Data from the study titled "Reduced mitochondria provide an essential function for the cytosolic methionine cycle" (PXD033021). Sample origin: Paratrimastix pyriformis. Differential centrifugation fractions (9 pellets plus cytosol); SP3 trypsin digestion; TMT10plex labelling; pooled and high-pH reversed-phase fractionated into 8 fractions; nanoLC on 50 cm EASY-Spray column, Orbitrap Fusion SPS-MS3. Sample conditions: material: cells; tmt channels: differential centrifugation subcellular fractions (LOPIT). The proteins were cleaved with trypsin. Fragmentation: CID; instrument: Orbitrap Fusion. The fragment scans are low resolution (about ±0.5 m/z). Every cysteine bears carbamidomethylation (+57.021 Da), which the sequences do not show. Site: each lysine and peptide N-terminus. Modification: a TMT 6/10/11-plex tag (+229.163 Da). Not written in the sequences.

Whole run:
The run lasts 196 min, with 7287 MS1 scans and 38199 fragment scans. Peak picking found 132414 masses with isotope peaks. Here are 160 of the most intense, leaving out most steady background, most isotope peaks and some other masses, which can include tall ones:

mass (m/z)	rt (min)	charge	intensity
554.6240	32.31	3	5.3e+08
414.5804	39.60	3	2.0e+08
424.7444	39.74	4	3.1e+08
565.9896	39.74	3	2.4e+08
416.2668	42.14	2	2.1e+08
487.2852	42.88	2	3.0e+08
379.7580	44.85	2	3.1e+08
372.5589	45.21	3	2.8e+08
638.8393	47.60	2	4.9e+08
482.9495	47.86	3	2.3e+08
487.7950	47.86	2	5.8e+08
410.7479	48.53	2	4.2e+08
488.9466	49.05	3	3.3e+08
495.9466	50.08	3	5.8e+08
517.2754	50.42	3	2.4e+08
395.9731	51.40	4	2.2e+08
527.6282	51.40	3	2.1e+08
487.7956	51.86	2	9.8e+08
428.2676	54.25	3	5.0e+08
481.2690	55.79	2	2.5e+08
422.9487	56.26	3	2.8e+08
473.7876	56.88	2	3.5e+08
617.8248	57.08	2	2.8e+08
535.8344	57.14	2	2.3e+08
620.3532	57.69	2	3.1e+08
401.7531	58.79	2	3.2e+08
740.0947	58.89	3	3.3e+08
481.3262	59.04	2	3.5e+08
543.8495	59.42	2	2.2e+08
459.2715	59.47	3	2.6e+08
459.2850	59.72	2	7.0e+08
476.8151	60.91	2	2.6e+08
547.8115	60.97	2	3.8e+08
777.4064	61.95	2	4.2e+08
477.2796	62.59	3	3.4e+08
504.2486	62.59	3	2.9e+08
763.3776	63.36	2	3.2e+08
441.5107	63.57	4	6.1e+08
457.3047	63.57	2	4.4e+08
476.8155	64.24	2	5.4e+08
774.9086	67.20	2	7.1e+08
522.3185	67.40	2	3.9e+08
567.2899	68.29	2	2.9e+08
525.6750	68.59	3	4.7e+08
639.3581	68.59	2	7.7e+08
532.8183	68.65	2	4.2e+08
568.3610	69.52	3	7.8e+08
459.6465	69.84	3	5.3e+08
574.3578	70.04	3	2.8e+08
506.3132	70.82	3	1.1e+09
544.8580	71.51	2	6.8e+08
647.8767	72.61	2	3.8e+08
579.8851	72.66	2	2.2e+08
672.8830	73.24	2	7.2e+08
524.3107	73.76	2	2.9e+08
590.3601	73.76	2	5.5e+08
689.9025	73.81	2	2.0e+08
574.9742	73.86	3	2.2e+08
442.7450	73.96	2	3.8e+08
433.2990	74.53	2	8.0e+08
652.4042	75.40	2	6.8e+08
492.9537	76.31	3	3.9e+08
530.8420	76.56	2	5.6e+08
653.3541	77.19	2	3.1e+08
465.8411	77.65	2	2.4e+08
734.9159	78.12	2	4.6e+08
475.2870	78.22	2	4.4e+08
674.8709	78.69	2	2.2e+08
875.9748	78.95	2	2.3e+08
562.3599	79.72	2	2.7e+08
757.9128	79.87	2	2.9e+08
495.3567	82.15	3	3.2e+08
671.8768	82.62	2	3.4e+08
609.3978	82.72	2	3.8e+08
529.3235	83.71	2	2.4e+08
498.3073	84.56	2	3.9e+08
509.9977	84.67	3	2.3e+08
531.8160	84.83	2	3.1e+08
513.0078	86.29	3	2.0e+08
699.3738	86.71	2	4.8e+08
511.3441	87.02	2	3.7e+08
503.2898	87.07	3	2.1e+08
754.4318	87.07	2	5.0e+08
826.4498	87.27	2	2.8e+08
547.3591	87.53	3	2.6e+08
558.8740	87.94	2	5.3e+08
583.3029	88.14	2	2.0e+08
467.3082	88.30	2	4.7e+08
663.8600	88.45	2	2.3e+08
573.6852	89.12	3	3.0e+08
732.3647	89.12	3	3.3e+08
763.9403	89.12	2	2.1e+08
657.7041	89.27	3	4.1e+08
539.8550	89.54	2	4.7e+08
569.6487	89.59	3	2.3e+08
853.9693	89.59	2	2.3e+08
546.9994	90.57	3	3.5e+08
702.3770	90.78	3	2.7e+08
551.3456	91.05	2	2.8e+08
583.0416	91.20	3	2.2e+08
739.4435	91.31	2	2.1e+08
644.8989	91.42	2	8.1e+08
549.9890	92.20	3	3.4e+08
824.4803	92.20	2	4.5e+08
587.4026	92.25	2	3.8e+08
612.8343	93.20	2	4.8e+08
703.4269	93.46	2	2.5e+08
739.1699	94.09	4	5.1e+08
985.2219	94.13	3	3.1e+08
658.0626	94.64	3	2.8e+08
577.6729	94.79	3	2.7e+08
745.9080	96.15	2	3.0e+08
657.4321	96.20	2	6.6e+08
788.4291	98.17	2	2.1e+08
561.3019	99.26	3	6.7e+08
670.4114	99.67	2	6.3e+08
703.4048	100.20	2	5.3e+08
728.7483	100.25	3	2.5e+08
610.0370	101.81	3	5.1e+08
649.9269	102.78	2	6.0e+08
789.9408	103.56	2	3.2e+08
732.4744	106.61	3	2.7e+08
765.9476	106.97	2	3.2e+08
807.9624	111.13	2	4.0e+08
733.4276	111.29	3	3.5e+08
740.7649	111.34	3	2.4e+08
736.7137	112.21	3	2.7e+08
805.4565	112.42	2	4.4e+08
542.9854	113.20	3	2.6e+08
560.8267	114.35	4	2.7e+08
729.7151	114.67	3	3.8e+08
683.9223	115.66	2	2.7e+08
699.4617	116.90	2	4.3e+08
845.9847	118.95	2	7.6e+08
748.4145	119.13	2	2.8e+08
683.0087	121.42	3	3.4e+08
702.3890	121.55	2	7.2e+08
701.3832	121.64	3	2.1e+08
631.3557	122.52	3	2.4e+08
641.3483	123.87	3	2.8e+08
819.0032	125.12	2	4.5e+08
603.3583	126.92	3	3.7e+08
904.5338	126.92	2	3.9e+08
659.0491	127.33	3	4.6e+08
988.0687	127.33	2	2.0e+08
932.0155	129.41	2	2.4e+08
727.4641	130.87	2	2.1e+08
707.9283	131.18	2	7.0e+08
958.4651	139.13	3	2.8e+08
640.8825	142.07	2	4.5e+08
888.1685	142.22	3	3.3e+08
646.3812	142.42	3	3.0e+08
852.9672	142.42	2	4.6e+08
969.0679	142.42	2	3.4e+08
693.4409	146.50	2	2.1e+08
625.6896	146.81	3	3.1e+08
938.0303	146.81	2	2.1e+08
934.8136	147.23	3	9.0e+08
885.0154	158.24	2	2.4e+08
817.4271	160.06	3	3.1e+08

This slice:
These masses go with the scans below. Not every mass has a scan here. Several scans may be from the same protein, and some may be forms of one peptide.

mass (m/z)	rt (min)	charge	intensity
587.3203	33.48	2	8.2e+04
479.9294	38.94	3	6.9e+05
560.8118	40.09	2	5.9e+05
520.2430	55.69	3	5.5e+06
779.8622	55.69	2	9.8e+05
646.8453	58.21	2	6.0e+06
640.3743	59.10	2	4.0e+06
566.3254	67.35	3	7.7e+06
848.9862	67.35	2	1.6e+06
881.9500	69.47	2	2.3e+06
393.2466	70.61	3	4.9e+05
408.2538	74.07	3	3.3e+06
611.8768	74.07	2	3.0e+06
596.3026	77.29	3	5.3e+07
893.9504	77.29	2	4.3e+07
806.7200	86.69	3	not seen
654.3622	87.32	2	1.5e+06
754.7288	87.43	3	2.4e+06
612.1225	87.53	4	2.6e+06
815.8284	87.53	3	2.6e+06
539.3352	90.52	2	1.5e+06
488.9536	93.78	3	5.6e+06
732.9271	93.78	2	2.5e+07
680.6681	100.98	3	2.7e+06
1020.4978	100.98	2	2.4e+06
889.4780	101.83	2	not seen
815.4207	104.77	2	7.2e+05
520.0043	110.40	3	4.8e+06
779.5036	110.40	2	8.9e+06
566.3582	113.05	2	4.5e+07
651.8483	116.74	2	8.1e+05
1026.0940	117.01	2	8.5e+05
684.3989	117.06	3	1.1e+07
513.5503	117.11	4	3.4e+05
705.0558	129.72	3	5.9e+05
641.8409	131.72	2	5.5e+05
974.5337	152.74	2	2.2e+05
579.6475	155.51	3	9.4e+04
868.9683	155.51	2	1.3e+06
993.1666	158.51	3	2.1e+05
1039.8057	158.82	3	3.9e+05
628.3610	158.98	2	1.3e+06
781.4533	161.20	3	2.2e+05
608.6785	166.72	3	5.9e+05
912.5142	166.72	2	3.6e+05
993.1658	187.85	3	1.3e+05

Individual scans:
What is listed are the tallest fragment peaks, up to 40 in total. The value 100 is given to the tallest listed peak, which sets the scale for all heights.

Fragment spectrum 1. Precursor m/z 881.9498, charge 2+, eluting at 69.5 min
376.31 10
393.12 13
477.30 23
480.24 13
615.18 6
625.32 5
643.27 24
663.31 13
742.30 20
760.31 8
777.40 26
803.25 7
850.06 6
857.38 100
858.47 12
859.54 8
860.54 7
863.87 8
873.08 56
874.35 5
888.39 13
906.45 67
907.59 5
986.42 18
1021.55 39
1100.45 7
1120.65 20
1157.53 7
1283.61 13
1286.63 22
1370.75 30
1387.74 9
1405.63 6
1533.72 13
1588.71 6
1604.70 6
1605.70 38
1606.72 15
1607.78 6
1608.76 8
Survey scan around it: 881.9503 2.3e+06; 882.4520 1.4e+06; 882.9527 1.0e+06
Interpreted peaks: none
Peptide candidates: no reliable match

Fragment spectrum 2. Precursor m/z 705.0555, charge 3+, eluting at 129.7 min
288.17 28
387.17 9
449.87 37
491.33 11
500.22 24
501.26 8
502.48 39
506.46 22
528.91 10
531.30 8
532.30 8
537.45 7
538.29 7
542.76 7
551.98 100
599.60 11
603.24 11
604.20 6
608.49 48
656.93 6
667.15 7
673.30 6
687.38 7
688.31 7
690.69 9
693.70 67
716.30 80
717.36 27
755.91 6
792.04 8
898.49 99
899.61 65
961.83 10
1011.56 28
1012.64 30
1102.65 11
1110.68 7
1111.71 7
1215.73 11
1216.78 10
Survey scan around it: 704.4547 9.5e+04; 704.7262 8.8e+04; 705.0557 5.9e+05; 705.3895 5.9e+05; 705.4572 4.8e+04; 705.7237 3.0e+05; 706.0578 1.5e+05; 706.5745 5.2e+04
Interpreted peaks:
ion	m/z
y8 2+	449.87
b7 2+	502.48
y9 2+	506.46
b3	531.30
y4	532.30
b8-H2O 2+	542.76
b8 2+	551.98
b9-H2O 2+	599.60
y5	603.24
y5 13C	604.20
b9 2+	608.49
b10 2+	656.93
a5	688.31
b5	716.30
b5 13C	717.36
b12 2+	755.91
y14 2+	792.04
y8	898.49
y8 13C	899.61
y9	1011.56
b8	1102.65
y10	1110.68
y10 13C	1111.71
b9	1215.73
b9 13C	1216.78
Peptide candidates:
1. TAEGQPW(kyn)VLPVVAEVER (40%)
2. anything else (60%)
From: Aspartate aminotransferase (PAPYR_930, A0ABQ8UXL7), if the peptide is right

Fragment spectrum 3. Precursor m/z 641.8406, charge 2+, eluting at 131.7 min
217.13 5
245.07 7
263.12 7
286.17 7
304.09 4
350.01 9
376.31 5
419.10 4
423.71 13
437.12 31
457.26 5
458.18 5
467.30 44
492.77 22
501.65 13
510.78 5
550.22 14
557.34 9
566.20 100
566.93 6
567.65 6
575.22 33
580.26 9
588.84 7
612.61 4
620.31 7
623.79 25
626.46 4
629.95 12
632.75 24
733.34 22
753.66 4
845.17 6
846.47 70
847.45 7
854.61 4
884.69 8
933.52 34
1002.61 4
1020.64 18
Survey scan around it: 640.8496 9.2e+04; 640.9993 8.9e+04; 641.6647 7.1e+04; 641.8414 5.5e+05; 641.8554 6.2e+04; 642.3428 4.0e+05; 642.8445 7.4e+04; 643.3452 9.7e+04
Interpreted peaks:
ion	m/z
y2-H2O	245.07
y2	263.12
y3	350.01
y4-H2O	419.10
y4	437.12
b2	457.26
y5	550.22
b3	620.31
precursor-H2O 2+	632.75
b4	733.34
b5	846.47
b5 13C	847.45
b6	933.52
b7-H2O	1002.61
b7	1020.64
Peptide candidates:
1. LNYLLSSED (99%)
From: peptidylprolyl isomerase (PAPYR_4128, A0ABQ8USL5)

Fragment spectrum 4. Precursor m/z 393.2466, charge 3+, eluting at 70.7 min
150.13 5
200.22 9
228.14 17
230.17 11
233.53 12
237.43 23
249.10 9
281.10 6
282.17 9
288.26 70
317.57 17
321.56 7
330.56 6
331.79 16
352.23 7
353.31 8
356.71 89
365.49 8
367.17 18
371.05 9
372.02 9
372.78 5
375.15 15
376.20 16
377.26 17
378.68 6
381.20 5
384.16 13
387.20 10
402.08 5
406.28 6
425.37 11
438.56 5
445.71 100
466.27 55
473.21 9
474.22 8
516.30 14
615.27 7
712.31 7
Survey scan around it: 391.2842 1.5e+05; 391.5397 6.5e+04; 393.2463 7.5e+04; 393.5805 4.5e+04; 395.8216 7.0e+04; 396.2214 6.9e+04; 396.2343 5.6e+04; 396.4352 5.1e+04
Interpreted peaks:
ion	m/z
b3 2+	282.17
y2	288.26
b4 2+	331.79
y6 2+	356.71
b1	367.17
y7 2+	406.28
b6 2+	445.71
b2	466.27
y4	516.30
y5	615.27
y6	712.31
Peptide candidates:
1. HVPVIDIR (99%)
From: Uncharacterized protein (PAPYR_146, A0ABQ8UUZ2)

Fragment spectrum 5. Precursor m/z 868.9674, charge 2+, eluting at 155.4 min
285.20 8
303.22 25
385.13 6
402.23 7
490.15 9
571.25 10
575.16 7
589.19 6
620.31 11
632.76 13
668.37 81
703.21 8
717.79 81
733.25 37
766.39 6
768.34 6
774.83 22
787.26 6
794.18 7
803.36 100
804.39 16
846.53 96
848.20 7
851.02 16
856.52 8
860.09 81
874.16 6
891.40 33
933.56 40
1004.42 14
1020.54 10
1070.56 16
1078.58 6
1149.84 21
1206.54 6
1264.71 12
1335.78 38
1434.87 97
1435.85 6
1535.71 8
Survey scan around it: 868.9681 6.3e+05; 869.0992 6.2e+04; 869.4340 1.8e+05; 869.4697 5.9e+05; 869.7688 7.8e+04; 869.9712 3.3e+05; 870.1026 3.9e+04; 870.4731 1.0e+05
Relative to scan 3, the neutral mass is about 454.25 Da heavier. Recurring here: scan 3's b3, b4, b5, b6 and b7. Shifted by that mass: scan 3's y4 to 891.40 (y9 here), y5 to 1004.42 (y10 here).
Interpreted peaks:
ion	m/z
y3-H2O	285.20
y3	303.22
y4-NH3	385.13
y4	402.23
y6-NH3	571.25
b3	620.31
b4	733.25
y8-NH3	787.26
b5	846.53
precursor-H2O 2+	860.09
y9	891.40
b6	933.56
y10	1004.42
b7	1020.54
b8	1149.84
b9	1264.71
b10	1335.78
b11	1434.87
b11 13C	1435.85
Peptide candidates:
1. LNYLLSSEDAVNGL (99%)
From: peptidylprolyl isomerase (PAPYR_4128, A0ABQ8USL5)

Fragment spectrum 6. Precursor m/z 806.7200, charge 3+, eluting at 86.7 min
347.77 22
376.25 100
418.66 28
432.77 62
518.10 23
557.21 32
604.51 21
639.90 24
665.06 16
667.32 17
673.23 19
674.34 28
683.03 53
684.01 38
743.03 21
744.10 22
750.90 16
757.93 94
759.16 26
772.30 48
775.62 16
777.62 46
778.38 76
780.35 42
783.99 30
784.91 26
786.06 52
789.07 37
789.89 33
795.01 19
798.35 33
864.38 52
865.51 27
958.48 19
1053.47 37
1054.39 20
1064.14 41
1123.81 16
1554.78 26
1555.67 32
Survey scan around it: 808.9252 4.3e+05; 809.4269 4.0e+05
Interpreted peaks:
ion	m/z
b5 2+	347.77
b6 2+	376.25
b7 2+	432.77
y4	518.10
b4	557.21
b10 2+	604.51
b11 2+	639.90
b12-H2O 2+	674.34
b12 2+	683.03
y13 2+	777.62
b7	864.38
b7 13C	865.51
y8	1053.47
y8 13C	1054.39
y13	1554.78
y13 13C	1555.67
Peptide candidates:
1. AGAQHGIPMDASPFQYN(deam)NNR (40%)
2. AGAQHGIPMDASPFQYNNN(deam)R (30%)
3. AGAQHGIPMDASPFQYNN(deam)NR (15%)
4. AGAQHGIPMDASPFQ(deam)YNNNR (5%)
Too few site-determining ions to place the modification firmly.
From: DNA-directed RNA polymerase (PAPYR_10498, A0ABQ8U5V8)

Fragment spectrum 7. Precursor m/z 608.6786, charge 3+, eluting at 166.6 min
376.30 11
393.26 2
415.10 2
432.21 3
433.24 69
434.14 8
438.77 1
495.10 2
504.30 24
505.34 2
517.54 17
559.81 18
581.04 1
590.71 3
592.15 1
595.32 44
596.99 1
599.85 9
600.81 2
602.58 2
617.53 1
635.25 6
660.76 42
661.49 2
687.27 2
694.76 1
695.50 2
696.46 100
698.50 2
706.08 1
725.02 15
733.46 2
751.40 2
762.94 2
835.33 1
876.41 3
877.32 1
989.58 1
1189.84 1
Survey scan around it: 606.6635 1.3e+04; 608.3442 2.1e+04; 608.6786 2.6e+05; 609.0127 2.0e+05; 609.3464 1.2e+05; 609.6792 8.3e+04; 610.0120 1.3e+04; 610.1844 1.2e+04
Interpreted peaks:
ion	m/z
y1	376.30
y2-H2O	415.10
y2	433.24
y2 13C	434.14
y3	504.30
y3 13C	505.34
b8 2+	559.81
b9 2+	595.32
y4	635.25
b10 2+	660.76
b11 2+	696.46
b12 2+	725.02
b6	876.41
b6 13C	877.32
Peptide candidates:
1. MTIGMLIEAMAGK (99%)
From: DNA-directed RNA polymerase (PAPYR_10498, A0ABQ8U5V8)

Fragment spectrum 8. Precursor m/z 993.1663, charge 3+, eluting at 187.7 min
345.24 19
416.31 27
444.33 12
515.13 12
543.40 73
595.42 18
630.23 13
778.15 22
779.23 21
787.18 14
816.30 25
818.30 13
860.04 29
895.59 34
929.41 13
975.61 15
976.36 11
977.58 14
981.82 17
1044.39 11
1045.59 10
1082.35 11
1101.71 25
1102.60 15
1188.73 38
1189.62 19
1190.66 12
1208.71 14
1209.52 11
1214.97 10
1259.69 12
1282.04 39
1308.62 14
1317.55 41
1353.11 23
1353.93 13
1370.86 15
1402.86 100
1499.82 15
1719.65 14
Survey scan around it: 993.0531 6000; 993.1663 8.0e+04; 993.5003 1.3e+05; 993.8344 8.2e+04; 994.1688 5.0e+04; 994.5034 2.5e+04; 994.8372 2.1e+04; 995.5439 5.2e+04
Interpreted peaks:
ion	m/z
y3	345.24
y4	416.31
b2	444.33
y5	515.13
b3	543.40
y6 or y13 2+	630.23
y8	816.30
b13 2+	860.04
b14 2+	895.59
y9	929.41
y10	1044.39
y11	1101.71
y11 13C	1102.60
y12	1188.73
y12 13C	1189.62
y13	1259.69
b22 2+	1282.04
b23 2+	1317.55
b24 2+	1353.11
b10	1370.86
Peptide candidates:
1. TLVPFFDSAYQGYASGDLDADVAAVR (99%)
From: Aspartate aminotransferase (PAPYR_930, A0ABQ8UXL7)

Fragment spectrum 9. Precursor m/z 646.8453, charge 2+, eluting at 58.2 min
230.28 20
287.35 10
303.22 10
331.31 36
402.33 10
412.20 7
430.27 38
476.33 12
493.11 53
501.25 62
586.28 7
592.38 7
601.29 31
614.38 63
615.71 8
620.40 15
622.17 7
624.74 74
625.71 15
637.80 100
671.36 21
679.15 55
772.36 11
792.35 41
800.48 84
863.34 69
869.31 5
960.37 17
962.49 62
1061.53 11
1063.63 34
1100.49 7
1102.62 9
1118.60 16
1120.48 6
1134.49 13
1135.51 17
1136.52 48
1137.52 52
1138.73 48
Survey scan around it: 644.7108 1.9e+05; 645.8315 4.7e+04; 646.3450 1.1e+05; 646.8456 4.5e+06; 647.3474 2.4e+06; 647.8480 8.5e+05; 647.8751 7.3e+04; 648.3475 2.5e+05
Interpreted peaks:
ion	m/z
a1	303.22
b1	331.31
a2	402.33
b2-H2O	412.20
b2	430.27
y4	493.11
b3	501.25
a4	586.28
b4	614.38
y5	622.17
precursor-H2O 2+	637.80
b5	671.36
y6	679.15
a6	772.36
y7	792.35
b6	800.48
y8	863.34
b7	960.37
y9	962.49
b8	1061.53
b9-H2O	1100.49
b9	1118.60
Peptide candidates:
1. TVALGECTGR (99%)
From: ERBB-3 BINDING PROTEIN 1 (PAPYR_8289, A0ABQ8UAZ9)

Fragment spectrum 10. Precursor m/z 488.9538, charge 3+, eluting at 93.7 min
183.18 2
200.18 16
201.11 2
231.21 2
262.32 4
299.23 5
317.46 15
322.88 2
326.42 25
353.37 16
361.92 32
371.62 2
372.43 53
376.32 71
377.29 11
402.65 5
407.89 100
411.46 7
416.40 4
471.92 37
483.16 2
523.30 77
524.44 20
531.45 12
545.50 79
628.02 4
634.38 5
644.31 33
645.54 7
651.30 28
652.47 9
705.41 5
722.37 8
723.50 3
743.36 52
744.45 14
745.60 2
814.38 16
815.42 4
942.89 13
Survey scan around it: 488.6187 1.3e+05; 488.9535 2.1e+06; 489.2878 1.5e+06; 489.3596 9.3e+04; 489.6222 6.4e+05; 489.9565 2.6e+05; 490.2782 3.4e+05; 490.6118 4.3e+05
Interpreted peaks:
ion	m/z
y2 2+	262.32
y3 2+	326.42
y4 2+	361.92
b5 2+	372.43
y1	376.32
y1 13C	377.29
b6 2+	407.89
y5 2+	411.46
b7 2+	471.92
y2	523.30
y2 13C	524.44
b8 2+	545.50
y3-NH3	634.38
b4	644.31
y3	651.30
y3 13C	652.47
y4-NH3	705.41
y4	722.37
y4 13C	723.50
b5	743.36
b5 13C	744.45
b6	814.38
b6 13C	815.42
Peptide candidates:
1. DGEIVAQFK (99%)
From: ERBB-3 BINDING PROTEIN 1 (PAPYR_8289, A0ABQ8UAZ9)

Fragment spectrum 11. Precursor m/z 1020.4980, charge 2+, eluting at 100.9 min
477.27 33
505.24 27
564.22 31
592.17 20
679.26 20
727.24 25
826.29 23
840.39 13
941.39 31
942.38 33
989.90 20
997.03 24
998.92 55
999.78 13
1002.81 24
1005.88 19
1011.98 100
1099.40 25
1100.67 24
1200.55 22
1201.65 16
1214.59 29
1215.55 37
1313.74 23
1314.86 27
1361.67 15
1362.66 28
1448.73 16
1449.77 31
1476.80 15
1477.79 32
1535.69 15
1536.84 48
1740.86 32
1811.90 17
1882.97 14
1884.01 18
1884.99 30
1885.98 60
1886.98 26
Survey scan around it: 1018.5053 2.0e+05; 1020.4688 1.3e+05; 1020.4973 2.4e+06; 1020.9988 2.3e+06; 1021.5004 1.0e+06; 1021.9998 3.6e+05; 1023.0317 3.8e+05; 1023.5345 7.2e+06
Interpreted peaks:
ion	m/z
y5 or a3	477.27
b3	505.24
y6	564.22
b4	592.17
b5	679.26
y7	727.24
b6	826.29
y8	840.39
y9	941.39
a8	942.38
b9	1099.40
b10	1200.55
b10 13C	1201.65
y12	1214.59
b11	1313.74
y13	1361.67
y14	1448.73
b12	1476.80
y15	1535.69
Peptide candidates:
1. AGFSSFGSETLYSGTSGR (99%)
From: DNA-directed RNA polymerase (PAPYR_10498, A0ABQ8U5V8)

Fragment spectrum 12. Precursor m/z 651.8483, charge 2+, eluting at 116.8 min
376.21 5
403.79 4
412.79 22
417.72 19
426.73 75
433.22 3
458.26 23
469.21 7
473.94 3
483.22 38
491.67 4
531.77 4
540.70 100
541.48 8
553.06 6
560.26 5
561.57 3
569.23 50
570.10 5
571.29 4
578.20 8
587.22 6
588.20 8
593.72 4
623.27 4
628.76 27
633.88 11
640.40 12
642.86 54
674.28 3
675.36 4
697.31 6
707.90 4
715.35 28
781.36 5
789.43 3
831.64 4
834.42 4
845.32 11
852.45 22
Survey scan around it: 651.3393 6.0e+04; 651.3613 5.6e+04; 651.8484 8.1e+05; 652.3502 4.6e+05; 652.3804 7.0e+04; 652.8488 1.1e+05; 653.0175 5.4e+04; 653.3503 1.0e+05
Interpreted peaks:
ion	m/z
b6 2+	426.73
y4-H2O	433.22
b2	458.26
b7 2+	483.22
b8 2+	540.70
b9 2+	569.23
y5	588.20
precursor-H2O 2+	642.86
y6	675.36
b5-H2O	697.31
b5	715.35
b6-H2O	834.42
y8	845.32
b6	852.45
Peptide candidates:
1. IDLGSHIDGF (99%)
From: ERBB-3 BINDING PROTEIN 1 (PAPYR_8289, A0ABQ8UAZ9)

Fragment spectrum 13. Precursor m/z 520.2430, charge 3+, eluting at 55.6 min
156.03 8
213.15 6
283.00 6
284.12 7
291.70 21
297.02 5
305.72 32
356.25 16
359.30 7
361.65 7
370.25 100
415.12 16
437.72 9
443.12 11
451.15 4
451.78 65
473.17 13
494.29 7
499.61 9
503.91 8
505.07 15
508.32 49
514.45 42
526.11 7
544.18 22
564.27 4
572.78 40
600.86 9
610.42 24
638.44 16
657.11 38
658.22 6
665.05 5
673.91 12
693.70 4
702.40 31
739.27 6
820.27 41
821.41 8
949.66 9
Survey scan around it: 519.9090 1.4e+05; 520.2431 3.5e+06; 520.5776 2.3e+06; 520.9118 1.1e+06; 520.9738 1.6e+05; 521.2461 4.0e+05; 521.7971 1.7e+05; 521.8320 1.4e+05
Interpreted peaks:
ion	m/z
y1	156.03
y2	213.15
y3	284.12
b3 2+	305.72
b1	359.30
b4 2+	370.25
y4	415.12
b5-NH3 2+ or b5-H2O 2+	443.12
b5 2+	451.78
b2	473.17
b6-H2O 2+ or b6-NH3 2+	499.61
b6 2+	508.32
precursor-H2O 3+	514.45
y5-H2O	526.11
y5	544.18
b7 2+	572.78
y10 2+	600.86
b3	610.42
b8 2+	638.44
y6	657.11
y6 13C	658.22
b9 2+	673.91
b10 2+	702.40
b4	739.27
y7	820.27
y7 13C	821.41
Peptide candidates:
1. ENHEYLEMAGH (99%)
From: Aspartate aminotransferase (PAPYR_930, A0ABQ8UXL7)

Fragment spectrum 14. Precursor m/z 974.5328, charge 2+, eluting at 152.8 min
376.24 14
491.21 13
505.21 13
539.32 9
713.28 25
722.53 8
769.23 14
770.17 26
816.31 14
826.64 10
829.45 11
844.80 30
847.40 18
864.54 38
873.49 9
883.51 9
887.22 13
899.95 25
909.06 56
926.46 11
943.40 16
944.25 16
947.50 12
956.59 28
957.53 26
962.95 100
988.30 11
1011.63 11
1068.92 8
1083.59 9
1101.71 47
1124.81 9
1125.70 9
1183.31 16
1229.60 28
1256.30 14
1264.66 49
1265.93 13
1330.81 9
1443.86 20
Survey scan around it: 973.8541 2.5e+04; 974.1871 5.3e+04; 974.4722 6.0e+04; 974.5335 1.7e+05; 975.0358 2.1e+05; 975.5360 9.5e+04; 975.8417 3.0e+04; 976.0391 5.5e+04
Interpreted peaks:
ion	m/z
b2	491.21
y6	505.21
b5	816.31
y9-H2O	829.45
y9	847.40
y10-NH3	943.40
b8-H2O	1083.59
b8	1101.71
b9	1229.60
b10	1330.81
b11	1443.86
Peptide candidates:
1. NFPEVATIQTLSGTGAL (99%)
From: Aspartate aminotransferase (PAPYR_930, A0ABQ8UXL7)

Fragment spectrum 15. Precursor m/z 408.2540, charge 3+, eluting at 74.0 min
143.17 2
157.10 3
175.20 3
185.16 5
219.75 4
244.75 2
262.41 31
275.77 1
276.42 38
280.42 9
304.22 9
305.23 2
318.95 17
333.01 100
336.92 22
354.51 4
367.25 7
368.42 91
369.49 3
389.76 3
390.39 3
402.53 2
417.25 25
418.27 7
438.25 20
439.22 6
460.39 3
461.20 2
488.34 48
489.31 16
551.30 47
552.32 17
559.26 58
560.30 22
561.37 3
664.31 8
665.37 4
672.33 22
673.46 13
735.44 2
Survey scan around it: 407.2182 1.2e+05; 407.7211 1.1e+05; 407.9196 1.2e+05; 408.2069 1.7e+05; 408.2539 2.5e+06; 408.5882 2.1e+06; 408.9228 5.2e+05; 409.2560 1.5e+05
Interpreted peaks:
ion	m/z
y1-H2O	157.10
y1	175.20
b2 2+	219.75
y4 2+	244.75
b3 2+	276.42
y5 2+	280.42
y2	304.22
b4 2+	333.01
y6 2+	336.92
b1	367.25
b5 2+	368.42
y3	417.25
y3 13C	418.27
b2	438.25
b2 13C	439.22
b7 2+	460.39
y4	488.34
y4 13C	489.31
b3	551.30
b3 13C	552.32
y5	559.26
y5 13C	560.30
b4	664.31
b4 13C	665.37
y6	672.33
y6 13C	673.46
b5	735.44
Peptide candidates:
1. HALLAALER (99%)
From: Aspartate aminotransferase (PAPYR_930, A0ABQ8UXL7)

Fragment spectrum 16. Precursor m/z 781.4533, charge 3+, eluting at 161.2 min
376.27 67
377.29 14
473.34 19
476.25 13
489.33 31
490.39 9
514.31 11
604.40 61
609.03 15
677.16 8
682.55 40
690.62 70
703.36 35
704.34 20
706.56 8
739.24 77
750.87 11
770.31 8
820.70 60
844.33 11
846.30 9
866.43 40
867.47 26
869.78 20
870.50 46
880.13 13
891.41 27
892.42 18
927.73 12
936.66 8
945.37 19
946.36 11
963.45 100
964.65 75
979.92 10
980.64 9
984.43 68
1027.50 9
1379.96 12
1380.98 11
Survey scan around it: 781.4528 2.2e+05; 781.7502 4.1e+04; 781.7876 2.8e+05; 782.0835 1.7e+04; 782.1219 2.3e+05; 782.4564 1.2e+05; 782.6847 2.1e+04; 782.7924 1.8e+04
Interpreted peaks: none
Peptide candidates: no peptide assigned

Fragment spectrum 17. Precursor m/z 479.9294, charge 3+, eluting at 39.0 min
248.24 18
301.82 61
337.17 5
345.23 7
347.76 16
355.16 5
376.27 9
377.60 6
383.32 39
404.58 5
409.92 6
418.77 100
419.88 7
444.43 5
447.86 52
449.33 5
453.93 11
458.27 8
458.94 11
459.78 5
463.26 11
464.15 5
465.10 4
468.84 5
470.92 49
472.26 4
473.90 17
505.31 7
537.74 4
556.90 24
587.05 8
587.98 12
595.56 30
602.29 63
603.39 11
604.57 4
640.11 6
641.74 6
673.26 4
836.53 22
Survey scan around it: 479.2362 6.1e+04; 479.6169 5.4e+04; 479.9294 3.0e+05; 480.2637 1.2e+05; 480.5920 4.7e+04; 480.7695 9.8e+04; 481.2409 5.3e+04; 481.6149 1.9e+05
Interpreted peaks:
ion	m/z
y3 2+	301.82
y4 2+	337.17
b1	345.23
b4 2+	347.76
y1	376.27
b5 2+	383.32
b6 2+	418.77
b7-H2O 2+	458.27
precursor-H2O 3+	473.90
y2	505.31
y3	602.29
y3 13C	603.39
y4	673.26
b6	836.53
Peptide candidates:
1. DHPDAAPEK (98%)
From: Aspartate aminotransferase (PAPYR_930, A0ABQ8UXL7)

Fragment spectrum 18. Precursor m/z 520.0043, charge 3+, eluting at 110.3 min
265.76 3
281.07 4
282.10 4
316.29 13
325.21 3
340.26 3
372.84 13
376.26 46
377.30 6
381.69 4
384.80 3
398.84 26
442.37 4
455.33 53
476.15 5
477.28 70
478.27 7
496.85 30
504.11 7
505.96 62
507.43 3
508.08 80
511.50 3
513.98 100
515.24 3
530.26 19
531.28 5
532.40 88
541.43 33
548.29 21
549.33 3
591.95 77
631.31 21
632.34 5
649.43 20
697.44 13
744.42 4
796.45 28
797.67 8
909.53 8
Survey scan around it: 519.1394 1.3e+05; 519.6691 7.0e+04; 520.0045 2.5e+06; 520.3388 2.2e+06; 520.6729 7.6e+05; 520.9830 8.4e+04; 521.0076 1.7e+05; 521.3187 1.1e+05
Interpreted peaks:
ion	m/z
y4 2+	325.21
b5-H2O 2+	340.26
y5-H2O 2+	372.84
y1	376.26
y1 13C	377.30
y5 2+	381.69
b6 2+	398.84
b2	442.37
b7 2+	455.33
y2	477.28
y2 13C	478.27
b8-H2O 2+	496.85
b8 2+	505.96
precursor-H2O 3+	513.98
y3-H2O	530.26
b9-H2O 2+	532.40
b9 2+	541.43
y3	548.29
y3 13C	549.33
b10 2+	591.95
y4-H2O	631.31
y4	649.43
b5	697.44
y5-H2O	744.42
b6	796.45
b7	909.53
Peptide candidates:
1. VLPTGVLTATK (99%)
From: START domain-containing protein (PAPYR_13393, A0ABQ8U3T0)

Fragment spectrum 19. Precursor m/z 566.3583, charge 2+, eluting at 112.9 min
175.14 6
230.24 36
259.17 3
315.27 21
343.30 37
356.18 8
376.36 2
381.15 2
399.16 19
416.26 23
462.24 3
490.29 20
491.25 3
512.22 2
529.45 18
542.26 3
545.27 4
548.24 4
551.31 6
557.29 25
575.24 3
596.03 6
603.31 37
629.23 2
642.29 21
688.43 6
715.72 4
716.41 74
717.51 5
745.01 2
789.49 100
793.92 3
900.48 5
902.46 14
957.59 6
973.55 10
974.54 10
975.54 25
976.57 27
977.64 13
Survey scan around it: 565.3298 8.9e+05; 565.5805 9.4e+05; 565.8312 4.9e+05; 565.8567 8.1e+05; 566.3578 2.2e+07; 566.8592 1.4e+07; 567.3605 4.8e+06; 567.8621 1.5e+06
Interpreted peaks:
ion	m/z
y1	175.14
a1	315.27
b1	343.30
y4-NH3	399.16
y4	416.26
a2	462.24
b2	490.29
b2 13C	491.25
y5-NH3	512.22
y5	529.45
precursor-H2O 2+	557.29
a3	575.24
b3	603.31
y6	642.29
a4	688.43
b4	716.41
b4 13C	717.51
y7	789.49
b6	900.48
b7	957.59
Peptide candidates:
1. IFLLPSGR (99%)
From: Aspartate aminotransferase (PAPYR_930, A0ABQ8UXL7)

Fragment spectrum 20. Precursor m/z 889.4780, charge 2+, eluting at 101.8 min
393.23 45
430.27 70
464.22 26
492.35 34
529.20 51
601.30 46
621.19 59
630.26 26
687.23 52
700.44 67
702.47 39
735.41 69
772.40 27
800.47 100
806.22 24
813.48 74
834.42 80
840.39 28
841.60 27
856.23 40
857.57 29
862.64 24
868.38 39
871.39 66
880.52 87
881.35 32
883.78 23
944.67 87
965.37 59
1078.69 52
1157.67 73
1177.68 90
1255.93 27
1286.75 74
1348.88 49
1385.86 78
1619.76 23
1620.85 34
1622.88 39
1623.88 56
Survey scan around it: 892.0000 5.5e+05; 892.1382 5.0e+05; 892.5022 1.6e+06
Interpreted peaks:
ion	m/z
b1	393.23
y4	430.27
a2	464.22
b2	492.35
y6	601.30
b3	621.19
y7	700.44
b4	735.41
y8	813.48
b5	834.42
precursor-H2O 2+	880.52
y9	944.67
b6	965.37
b7	1078.69
y11	1157.67
b8	1177.68
y12	1286.75
b10	1348.88
y13	1385.86
Peptide candidates:
1. YVENVMLVGNPSAR (99%)
From: DNA-directed RNA polymerase (PAPYR_10498, A0ABQ8U5V8)

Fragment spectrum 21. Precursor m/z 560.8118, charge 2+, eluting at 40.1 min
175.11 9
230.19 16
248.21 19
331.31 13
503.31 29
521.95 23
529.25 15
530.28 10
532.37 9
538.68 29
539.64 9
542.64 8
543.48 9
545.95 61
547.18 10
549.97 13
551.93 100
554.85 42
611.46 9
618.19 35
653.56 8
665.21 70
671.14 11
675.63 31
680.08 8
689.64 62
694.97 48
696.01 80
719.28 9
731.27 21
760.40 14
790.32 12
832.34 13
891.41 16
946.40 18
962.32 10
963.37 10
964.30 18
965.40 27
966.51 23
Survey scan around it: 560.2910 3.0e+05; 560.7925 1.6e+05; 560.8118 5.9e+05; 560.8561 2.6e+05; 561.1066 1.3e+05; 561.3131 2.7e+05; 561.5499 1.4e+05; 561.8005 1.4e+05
Interpreted peaks:
ion	m/z
y1	175.11
y4	503.31
precursor-H2O 2+	551.93
b4	618.19
y6	719.28
b5	731.27
y7	790.32
b6	832.34
b7	946.40
Peptide candidates:
1. TASEITNR (99%)
From: ERBB-3 BINDING PROTEIN 1 (PAPYR_8289, A0ABQ8UAZ9)

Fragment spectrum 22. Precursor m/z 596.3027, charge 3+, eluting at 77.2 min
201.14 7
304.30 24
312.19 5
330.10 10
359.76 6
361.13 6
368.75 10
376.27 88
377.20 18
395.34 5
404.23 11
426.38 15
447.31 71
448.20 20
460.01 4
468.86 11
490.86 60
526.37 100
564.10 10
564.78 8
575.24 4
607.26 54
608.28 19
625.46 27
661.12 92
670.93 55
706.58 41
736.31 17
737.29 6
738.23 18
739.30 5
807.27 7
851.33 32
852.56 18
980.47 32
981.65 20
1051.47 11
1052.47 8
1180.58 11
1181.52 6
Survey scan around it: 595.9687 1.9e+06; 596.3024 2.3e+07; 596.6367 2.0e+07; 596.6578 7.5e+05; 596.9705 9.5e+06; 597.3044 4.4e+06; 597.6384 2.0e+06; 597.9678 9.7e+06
Interpreted peaks:
ion	m/z
y3 2+	304.30
y4 2+	368.75
y1	376.27
y1 13C	377.20
y5-H2O 2+	395.34
y5 2+	404.23
b5 2+	426.38
y2	447.31
y2 13C	448.20
y6 2+	468.86
b6 2+	490.86
b7 2+	526.37
b3	575.24
y3	607.26
y3 13C	608.28
b9 2+	670.93
b10 2+	706.58
y4	736.31
y4 13C	737.29
b4	738.23
b4 13C	739.30
y5	807.27
b5	851.33
b6	980.47
b6 13C	981.65
b7	1051.47
b7 13C	1052.47
b8	1180.58
b8 13C	1181.52
Peptide candidates:
1. TDEYIEAECAK (99%)
From: ERBB-3 BINDING PROTEIN 1 (PAPYR_8289, A0ABQ8UAZ9)

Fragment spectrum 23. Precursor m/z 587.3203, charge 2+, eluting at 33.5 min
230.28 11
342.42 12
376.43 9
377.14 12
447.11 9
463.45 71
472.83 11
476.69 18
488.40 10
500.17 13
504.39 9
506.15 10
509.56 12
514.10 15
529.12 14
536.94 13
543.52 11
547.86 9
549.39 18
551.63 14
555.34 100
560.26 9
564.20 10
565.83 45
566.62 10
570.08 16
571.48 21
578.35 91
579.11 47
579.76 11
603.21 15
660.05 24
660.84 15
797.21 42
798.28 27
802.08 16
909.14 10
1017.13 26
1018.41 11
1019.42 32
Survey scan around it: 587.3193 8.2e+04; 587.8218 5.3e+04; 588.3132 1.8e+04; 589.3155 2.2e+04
Interpreted peaks:
ion	m/z
b1	377.14
y4	447.11
b2	514.10
y5-NH3	529.12
precursor-H2O 2+	578.35
y6	603.21
y7	660.05
y8	797.21
Peptide candidates:
1. FHGGVASNR (99%)
From: START domain-containing protein (PAPYR_13393, A0ABQ8U3T0)

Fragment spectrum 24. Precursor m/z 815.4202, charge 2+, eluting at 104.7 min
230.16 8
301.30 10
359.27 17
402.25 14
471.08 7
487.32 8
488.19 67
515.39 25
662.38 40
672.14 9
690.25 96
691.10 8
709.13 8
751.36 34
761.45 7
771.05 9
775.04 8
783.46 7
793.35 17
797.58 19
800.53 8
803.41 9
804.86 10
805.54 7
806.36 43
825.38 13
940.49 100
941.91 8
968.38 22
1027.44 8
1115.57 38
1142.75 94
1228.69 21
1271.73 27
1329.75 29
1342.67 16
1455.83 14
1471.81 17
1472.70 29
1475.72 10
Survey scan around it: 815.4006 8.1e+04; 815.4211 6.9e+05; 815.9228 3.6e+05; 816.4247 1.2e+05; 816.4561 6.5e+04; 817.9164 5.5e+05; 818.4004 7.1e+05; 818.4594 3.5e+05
Interpreted peaks:
ion	m/z
b1	301.30
y3	359.27
b2	402.25
a3	487.32
y4	488.19
b3	515.39
b4	662.38
y6	690.25
y6 13C	691.10
a5	797.58
y7	805.54
precursor-H2O 2+	806.36
b5	825.38
b6	940.49
y8	968.38
b7	1027.44
y9	1115.57
b8	1142.75
y10	1228.69
b9	1271.73
y11	1329.75
b10	1342.67
b11	1455.83
Peptide candidates:
1. ATLFYDSDEALR (99%)
From: Cation channel sperm-associated protein subunit gamma (PAPYR_3365, A0ABQ8UQN5)

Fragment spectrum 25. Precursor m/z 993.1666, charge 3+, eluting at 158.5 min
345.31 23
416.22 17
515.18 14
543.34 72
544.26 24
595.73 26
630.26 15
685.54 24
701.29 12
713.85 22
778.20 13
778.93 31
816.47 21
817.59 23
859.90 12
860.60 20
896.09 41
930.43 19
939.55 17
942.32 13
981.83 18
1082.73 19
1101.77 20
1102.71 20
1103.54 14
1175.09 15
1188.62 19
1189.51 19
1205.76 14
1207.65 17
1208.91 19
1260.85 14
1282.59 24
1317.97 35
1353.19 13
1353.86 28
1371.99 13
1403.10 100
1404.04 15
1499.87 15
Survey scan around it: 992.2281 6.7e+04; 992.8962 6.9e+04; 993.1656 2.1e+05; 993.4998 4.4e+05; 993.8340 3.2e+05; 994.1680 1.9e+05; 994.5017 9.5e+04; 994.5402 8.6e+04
Same precursor as scan 8, but 29 min earlier. Recurring here: scan 8's b3, b13 2+, y3, y4, y5, y8, y11 and y12.
Interpreted peaks:
ion	m/z
y3	345.31
y4	416.22
y5	515.18
b3	543.34
b3 13C	544.26
y6 or y13 2+	630.26
y7	701.29
y8	816.47
b13 2+	859.90
y11	1101.77
y12	1188.62
b9	1207.65
Peptide candidates:
1. TLVPFFDSAYQGYASGDLDADVAAVR (90%)
From: Aspartate aminotransferase (PAPYR_930, A0ABQ8UXL7)

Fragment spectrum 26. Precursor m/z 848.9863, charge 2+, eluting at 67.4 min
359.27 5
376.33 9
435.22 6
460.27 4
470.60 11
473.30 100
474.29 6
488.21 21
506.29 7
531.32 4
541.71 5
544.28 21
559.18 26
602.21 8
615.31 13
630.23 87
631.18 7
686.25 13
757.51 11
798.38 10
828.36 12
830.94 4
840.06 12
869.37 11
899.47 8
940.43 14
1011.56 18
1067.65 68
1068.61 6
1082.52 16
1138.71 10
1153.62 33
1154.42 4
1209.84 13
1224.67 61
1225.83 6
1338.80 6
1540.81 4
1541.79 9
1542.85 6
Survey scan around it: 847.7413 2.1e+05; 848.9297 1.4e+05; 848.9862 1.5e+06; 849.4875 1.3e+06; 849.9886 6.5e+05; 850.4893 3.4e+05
Interpreted peaks:
ion	m/z
y1	376.33
a2	460.27
y2	473.30
y2 13C	474.29
b2	488.21
a3	531.32
y3	544.28
b3	559.18
a4	602.21
y4	615.31
b4	630.23
b4 13C	631.18
y5	686.25
y6	757.51
b6	798.38
y7	828.36
precursor-H2O 2+	840.06
b7	869.37
y8	899.47
b8	940.43
b9	1011.56
y10	1067.65
y10 13C	1068.61
b10	1082.52
y11	1138.71
b11	1153.62
y12	1209.84
b12	1224.67
b12 13C	1225.83
y13	1338.80
Peptide candidates:
1. EEAAPAAAAAAAPK (99%)
From: ERBB-3 BINDING PROTEIN 1 (PAPYR_8289, A0ABQ8UAZ9)

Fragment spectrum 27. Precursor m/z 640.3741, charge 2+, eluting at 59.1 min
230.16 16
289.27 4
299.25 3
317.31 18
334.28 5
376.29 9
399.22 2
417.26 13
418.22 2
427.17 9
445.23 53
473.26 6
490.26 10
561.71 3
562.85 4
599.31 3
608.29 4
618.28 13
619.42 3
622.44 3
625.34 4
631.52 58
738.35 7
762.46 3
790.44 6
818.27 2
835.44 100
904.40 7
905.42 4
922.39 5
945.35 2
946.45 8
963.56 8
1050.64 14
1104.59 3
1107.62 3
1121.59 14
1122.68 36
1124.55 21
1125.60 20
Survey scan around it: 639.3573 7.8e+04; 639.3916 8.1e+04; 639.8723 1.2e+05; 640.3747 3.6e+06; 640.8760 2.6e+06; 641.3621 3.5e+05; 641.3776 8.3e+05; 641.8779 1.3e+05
Interpreted peaks: none
Peptide candidates: unassigned

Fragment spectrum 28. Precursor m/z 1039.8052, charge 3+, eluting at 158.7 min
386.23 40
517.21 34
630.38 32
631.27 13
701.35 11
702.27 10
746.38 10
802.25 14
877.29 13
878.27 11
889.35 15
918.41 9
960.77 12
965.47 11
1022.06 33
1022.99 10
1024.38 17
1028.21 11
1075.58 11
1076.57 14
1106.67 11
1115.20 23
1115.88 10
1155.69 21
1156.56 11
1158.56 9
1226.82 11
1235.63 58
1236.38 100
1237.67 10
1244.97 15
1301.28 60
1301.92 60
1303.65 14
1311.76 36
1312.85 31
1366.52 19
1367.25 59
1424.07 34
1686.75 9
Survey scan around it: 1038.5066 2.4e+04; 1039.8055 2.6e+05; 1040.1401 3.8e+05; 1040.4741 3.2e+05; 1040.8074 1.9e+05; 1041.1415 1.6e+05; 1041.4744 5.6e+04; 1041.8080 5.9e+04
Interpreted peaks:
ion	m/z
y3	386.23
y4	517.21
y5	630.38
y6	701.35
b4	746.38
y7	802.25
b5	877.29
y8	889.35
b14 2+	965.47
b15 2+	1022.06
b6	1024.38
y10	1075.58
b17 2+	1115.20
b7	1155.69
b7 13C	1156.56
b18 2+	1158.56
b20-H2O 2+	1235.63
b20 2+	1244.97
b21 2+	1301.28
y12	1303.65
b9	1311.76
b9 13C	1312.85
b22 2+	1366.52
b23 2+	1424.07
Peptide candidates:
1. QWDSMFMGVDCVEDIDASTAIMNPR (99%)
From: START domain-containing protein (PAPYR_13393, A0ABQ8U3T0)

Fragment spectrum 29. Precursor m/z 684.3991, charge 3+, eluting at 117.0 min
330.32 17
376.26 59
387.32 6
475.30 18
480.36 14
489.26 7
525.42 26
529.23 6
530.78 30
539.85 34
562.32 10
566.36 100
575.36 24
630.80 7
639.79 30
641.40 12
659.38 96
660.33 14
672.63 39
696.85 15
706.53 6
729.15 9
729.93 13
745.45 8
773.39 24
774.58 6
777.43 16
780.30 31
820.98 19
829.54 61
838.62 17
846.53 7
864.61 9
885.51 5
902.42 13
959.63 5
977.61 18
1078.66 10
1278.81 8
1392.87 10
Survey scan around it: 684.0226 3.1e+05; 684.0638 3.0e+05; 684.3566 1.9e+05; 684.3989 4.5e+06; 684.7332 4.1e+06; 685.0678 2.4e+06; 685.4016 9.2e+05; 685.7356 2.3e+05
Interpreted peaks:
ion	m/z
y4 2+	330.32
y1	376.26
y5 2+	387.32
y2	475.30
b7-H2O 2+	480.36
b7 2+	489.26
b8-H2O 2+	530.78
b8 2+	539.85
y3	562.32
b9-H2O 2+	566.36
b9 2+ or b3-H2O	575.36
b10-H2O 2+	630.80
b10 2+	639.79
y4-H2O	641.40
y4	659.38
y4 13C	660.33
b11 2+	696.85
b4	706.53
y12 2+	729.93
b12 2+	745.45
y5	773.39
y5 13C	774.58
b5	777.43
y13 2+	780.30
y14-H2O 2+	820.98
b14-H2O 2+	829.54
b14 2+	838.62
b6-H2O	846.53
b6	864.61
y6-NH3	885.51
y6	902.42
b7-H2O	959.63
b7	977.61
b8	1078.66
b10	1278.81
Peptide candidates:
1. YVTLASLTAENPSVK (99%)
From: peptidylprolyl isomerase (PAPYR_4128, A0ABQ8USL5)

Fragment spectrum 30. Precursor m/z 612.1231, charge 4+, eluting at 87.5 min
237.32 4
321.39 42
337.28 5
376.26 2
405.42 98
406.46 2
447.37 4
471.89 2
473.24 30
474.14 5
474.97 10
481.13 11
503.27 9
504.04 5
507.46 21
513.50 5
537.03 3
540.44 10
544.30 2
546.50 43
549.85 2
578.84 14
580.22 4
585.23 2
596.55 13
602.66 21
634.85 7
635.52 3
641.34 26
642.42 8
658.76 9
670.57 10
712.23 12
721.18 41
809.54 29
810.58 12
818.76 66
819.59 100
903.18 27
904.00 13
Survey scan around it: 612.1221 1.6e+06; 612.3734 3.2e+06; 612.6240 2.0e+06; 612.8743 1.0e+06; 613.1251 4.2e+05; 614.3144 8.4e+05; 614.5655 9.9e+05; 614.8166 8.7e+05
Interpreted peaks:
ion	m/z
y2 2+	237.32
y4 2+	321.39
y1	376.26
y6 2+	405.42
y2	473.24
y2 13C	474.14
y8 2+	503.27
y3	544.30
b6 2+	549.85
b7 2+	585.23
b8 2+	634.85
y4	641.34
y4 13C	642.42
b9 2+	670.57
y5 or b10-H2O 2+	712.23
b10 2+	721.18
y6	809.54
y6 13C	810.58
b12 2+	818.76
b14 2+	903.18
Peptide candidates:
1. KEVPADAVATPVPAPAPK (99%)
From: peptidylprolyl isomerase (PAPYR_4128, A0ABQ8USL5)

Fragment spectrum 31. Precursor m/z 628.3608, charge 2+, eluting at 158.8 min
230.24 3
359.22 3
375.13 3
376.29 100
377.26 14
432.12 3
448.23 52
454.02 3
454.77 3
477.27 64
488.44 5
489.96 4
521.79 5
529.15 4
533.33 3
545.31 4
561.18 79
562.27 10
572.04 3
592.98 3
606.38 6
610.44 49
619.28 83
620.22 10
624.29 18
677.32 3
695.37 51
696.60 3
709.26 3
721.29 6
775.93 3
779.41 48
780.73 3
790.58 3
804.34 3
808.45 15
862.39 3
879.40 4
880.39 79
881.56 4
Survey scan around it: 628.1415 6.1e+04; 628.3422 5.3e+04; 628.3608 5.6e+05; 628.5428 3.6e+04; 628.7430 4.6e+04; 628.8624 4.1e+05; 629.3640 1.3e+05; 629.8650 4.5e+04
Interpreted peaks:
ion	m/z
y1-NH3	359.22
y1	376.29
b2	448.23
y3-NH3	545.31
y3	562.27
precursor-H2O 2+	619.28
y4	709.26
y5	808.45
y6	879.40
b6	880.39
b6 13C	881.56
Peptide candidates:
1. FAVM(ox)ADK (85%)
2. anything else (15%)
From: Kinesin motor domain (PAPYR_3296, A0ABQ8UN92)

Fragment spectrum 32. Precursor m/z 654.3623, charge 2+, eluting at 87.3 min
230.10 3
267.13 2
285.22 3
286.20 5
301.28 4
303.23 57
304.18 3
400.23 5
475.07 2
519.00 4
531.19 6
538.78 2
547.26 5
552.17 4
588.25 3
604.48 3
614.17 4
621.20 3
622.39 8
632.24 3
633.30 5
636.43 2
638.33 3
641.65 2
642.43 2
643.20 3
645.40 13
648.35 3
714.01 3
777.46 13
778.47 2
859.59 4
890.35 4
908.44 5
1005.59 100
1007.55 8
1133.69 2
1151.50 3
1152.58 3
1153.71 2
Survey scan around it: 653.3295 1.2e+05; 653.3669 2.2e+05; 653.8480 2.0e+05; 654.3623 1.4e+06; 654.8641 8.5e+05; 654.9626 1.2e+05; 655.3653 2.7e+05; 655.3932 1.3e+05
Interpreted peaks:
ion	m/z
y2-H2O	285.22
y2-NH3	286.20
b1	301.28
y2	303.23
y4	531.19
b3	547.26
y5-H2O	642.43
precursor-H2O 2+	645.40
b4	648.35
b5	777.46
b5 13C	778.47
y7	908.44
b7	1005.59
y8	1007.55
b8	1133.69
Peptide candidates:
1. AVFTELN(deam)QR (99%)
From: ERBB-3 BINDING PROTEIN 1 (PAPYR_8289, A0ABQ8UAZ9)

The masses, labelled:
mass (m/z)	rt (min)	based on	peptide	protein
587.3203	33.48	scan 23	FHGGVASNR	START domain-containing protein (A0ABQ8U3T0)
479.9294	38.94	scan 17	DHPDAAPEK	Aspartate aminotransferase (A0ABQ8UXL7)
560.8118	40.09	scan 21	TASEITNR	ERBB-3 BINDING PROTEIN 1 (A0ABQ8UAZ9)
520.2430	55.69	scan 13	ENHEYLEMAGH	Aspartate aminotransferase (A0ABQ8UXL7)
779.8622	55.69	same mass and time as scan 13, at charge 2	ENHEYLEMAGH	Aspartate aminotransferase (A0ABQ8UXL7)
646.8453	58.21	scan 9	TVALGECTGR	ERBB-3 BINDING PROTEIN 1 (A0ABQ8UAZ9)
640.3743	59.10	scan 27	unknown	-
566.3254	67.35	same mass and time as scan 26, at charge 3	EEAAPAAAAAAAPK	ERBB-3 BINDING PROTEIN 1 (A0ABQ8UAZ9)
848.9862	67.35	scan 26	EEAAPAAAAAAAPK	ERBB-3 BINDING PROTEIN 1 (A0ABQ8UAZ9)
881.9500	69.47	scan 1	unknown	-
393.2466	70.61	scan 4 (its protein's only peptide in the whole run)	HVPVIDIR	Uncharacterized protein (A0ABQ8UUZ2) (rests on one peptide)
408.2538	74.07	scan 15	HALLAALER	Aspartate aminotransferase (A0ABQ8UXL7)
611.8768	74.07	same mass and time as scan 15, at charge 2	HALLAALER	Aspartate aminotransferase (A0ABQ8UXL7)
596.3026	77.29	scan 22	TDEYIEAECAK	ERBB-3 BINDING PROTEIN 1 (A0ABQ8UAZ9)
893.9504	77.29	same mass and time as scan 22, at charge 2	TDEYIEAECAK	ERBB-3 BINDING PROTEIN 1 (A0ABQ8UAZ9)
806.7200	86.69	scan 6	AGAQHGIPMDASPFQYN(deam)NNR (site uncertain)	DNA-directed RNA polymerase (A0ABQ8U5V8)
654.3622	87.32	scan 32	AVFTELN(deam)QR	ERBB-3 BINDING PROTEIN 1 (A0ABQ8UAZ9)
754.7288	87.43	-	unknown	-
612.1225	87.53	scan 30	KEVPADAVATPVPAPAPK	peptidylprolyl isomerase (A0ABQ8USL5)
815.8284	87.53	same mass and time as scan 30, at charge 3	KEVPADAVATPVPAPAPK	peptidylprolyl isomerase (A0ABQ8USL5)
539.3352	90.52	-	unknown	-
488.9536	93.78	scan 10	DGEIVAQFK	ERBB-3 BINDING PROTEIN 1 (A0ABQ8UAZ9)
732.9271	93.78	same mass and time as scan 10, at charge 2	DGEIVAQFK	ERBB-3 BINDING PROTEIN 1 (A0ABQ8UAZ9)
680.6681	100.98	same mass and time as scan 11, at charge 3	AGFSSFGSETLYSGTSGR	DNA-directed RNA polymerase (A0ABQ8U5V8)
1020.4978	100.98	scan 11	AGFSSFGSETLYSGTSGR	DNA-directed RNA polymerase (A0ABQ8U5V8)
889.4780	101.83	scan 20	YVENVMLVGNPSAR	DNA-directed RNA polymerase (A0ABQ8U5V8)
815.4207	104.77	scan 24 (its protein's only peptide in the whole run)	ATLFYDSDEALR	Cation channel sperm-associated protein subunit gamma (A0ABQ8UQN5) (rests on one peptide)
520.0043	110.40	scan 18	VLPTGVLTATK	START domain-containing protein (A0ABQ8U3T0)
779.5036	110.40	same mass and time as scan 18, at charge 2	VLPTGVLTATK	START domain-containing protein (A0ABQ8U3T0)
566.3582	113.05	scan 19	IFLLPSGR	Aspartate aminotransferase (A0ABQ8UXL7)
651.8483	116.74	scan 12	IDLGSHIDGF	ERBB-3 BINDING PROTEIN 1 (A0ABQ8UAZ9)
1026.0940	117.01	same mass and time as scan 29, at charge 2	YVTLASLTAENPSVK	peptidylprolyl isomerase (A0ABQ8USL5)
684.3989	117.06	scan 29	YVTLASLTAENPSVK	peptidylprolyl isomerase (A0ABQ8USL5)
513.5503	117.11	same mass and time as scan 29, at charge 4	YVTLASLTAENPSVK	peptidylprolyl isomerase (A0ABQ8USL5)
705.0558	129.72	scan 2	TAEGQPW(kyn)VLPVVAEVER (only a guess)	Aspartate aminotransferase (A0ABQ8UXL7), if the peptide is right
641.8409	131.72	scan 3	LNYLLSSED	peptidylprolyl isomerase (A0ABQ8USL5)
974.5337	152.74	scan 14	NFPEVATIQTLSGTGAL	Aspartate aminotransferase (A0ABQ8UXL7)
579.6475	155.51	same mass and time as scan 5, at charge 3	LNYLLSSEDAVNGL	peptidylprolyl isomerase (A0ABQ8USL5)
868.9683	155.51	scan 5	LNYLLSSEDAVNGL	peptidylprolyl isomerase (A0ABQ8USL5)
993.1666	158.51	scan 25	TLVPFFDSAYQGYASGDLDADVAAVR	Aspartate aminotransferase (A0ABQ8UXL7)
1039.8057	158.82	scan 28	QWDSMFMGVDCVEDIDASTAIMNPR	START domain-containing protein (A0ABQ8U3T0)
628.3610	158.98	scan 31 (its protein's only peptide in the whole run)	FAVM(ox)ADK	Kinesin motor domain (A0ABQ8UN92) (rests on one peptide)
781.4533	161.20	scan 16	unknown	-
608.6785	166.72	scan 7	MTIGMLIEAMAGK	DNA-directed RNA polymerase (A0ABQ8U5V8)
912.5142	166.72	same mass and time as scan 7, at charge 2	MTIGMLIEAMAGK	DNA-directed RNA polymerase (A0ABQ8U5V8)
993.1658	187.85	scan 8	TLVPFFDSAYQGYASGDLDADVAAVR	Aspartate aminotransferase (A0ABQ8UXL7)

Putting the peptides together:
- Scans 3, 5, 29 and 30: 4 peptides of peptidylprolyl isomerase (PAPYR_4128, A0ABQ8USL5). These scans cover residues 301-329 and 511-528 of its 656 residues.
- Scans 6, 7, 11 and 20: 4 peptides of DNA-directed RNA polymerase (PAPYR_10498, A0ABQ8U5V8). These scans cover residues 435-448, 512-544 and 568-585 of its 736 residues.
- Scans 8, 13, 14, 15, 17, 19 and 25: 6 peptides of Aspartate aminotransferase (PAPYR_930, A0ABQ8UXL7). These scans cover residues 35-43, 77-87, 102-118, 217-242, 336-344 and 380-387 of its 416 residues. Scan 2 may belong here too.
- Scans 9, 10, 12, 21, 22, 26 and 32: 7 peptides of ERBB-3 BINDING PROTEIN 1 (PAPYR_8289, A0ABQ8UAZ9). These scans cover residues 99-106, 128-138, 192-201, 208-217, 341-349, 388-396 and 449-462 of its 466 residues.
- Scans 18, 23 and 28: 3 peptides of START domain-containing protein (PAPYR_13393, A0ABQ8U3T0). These scans cover residues 206-239 and 249-259 of its 311 residues.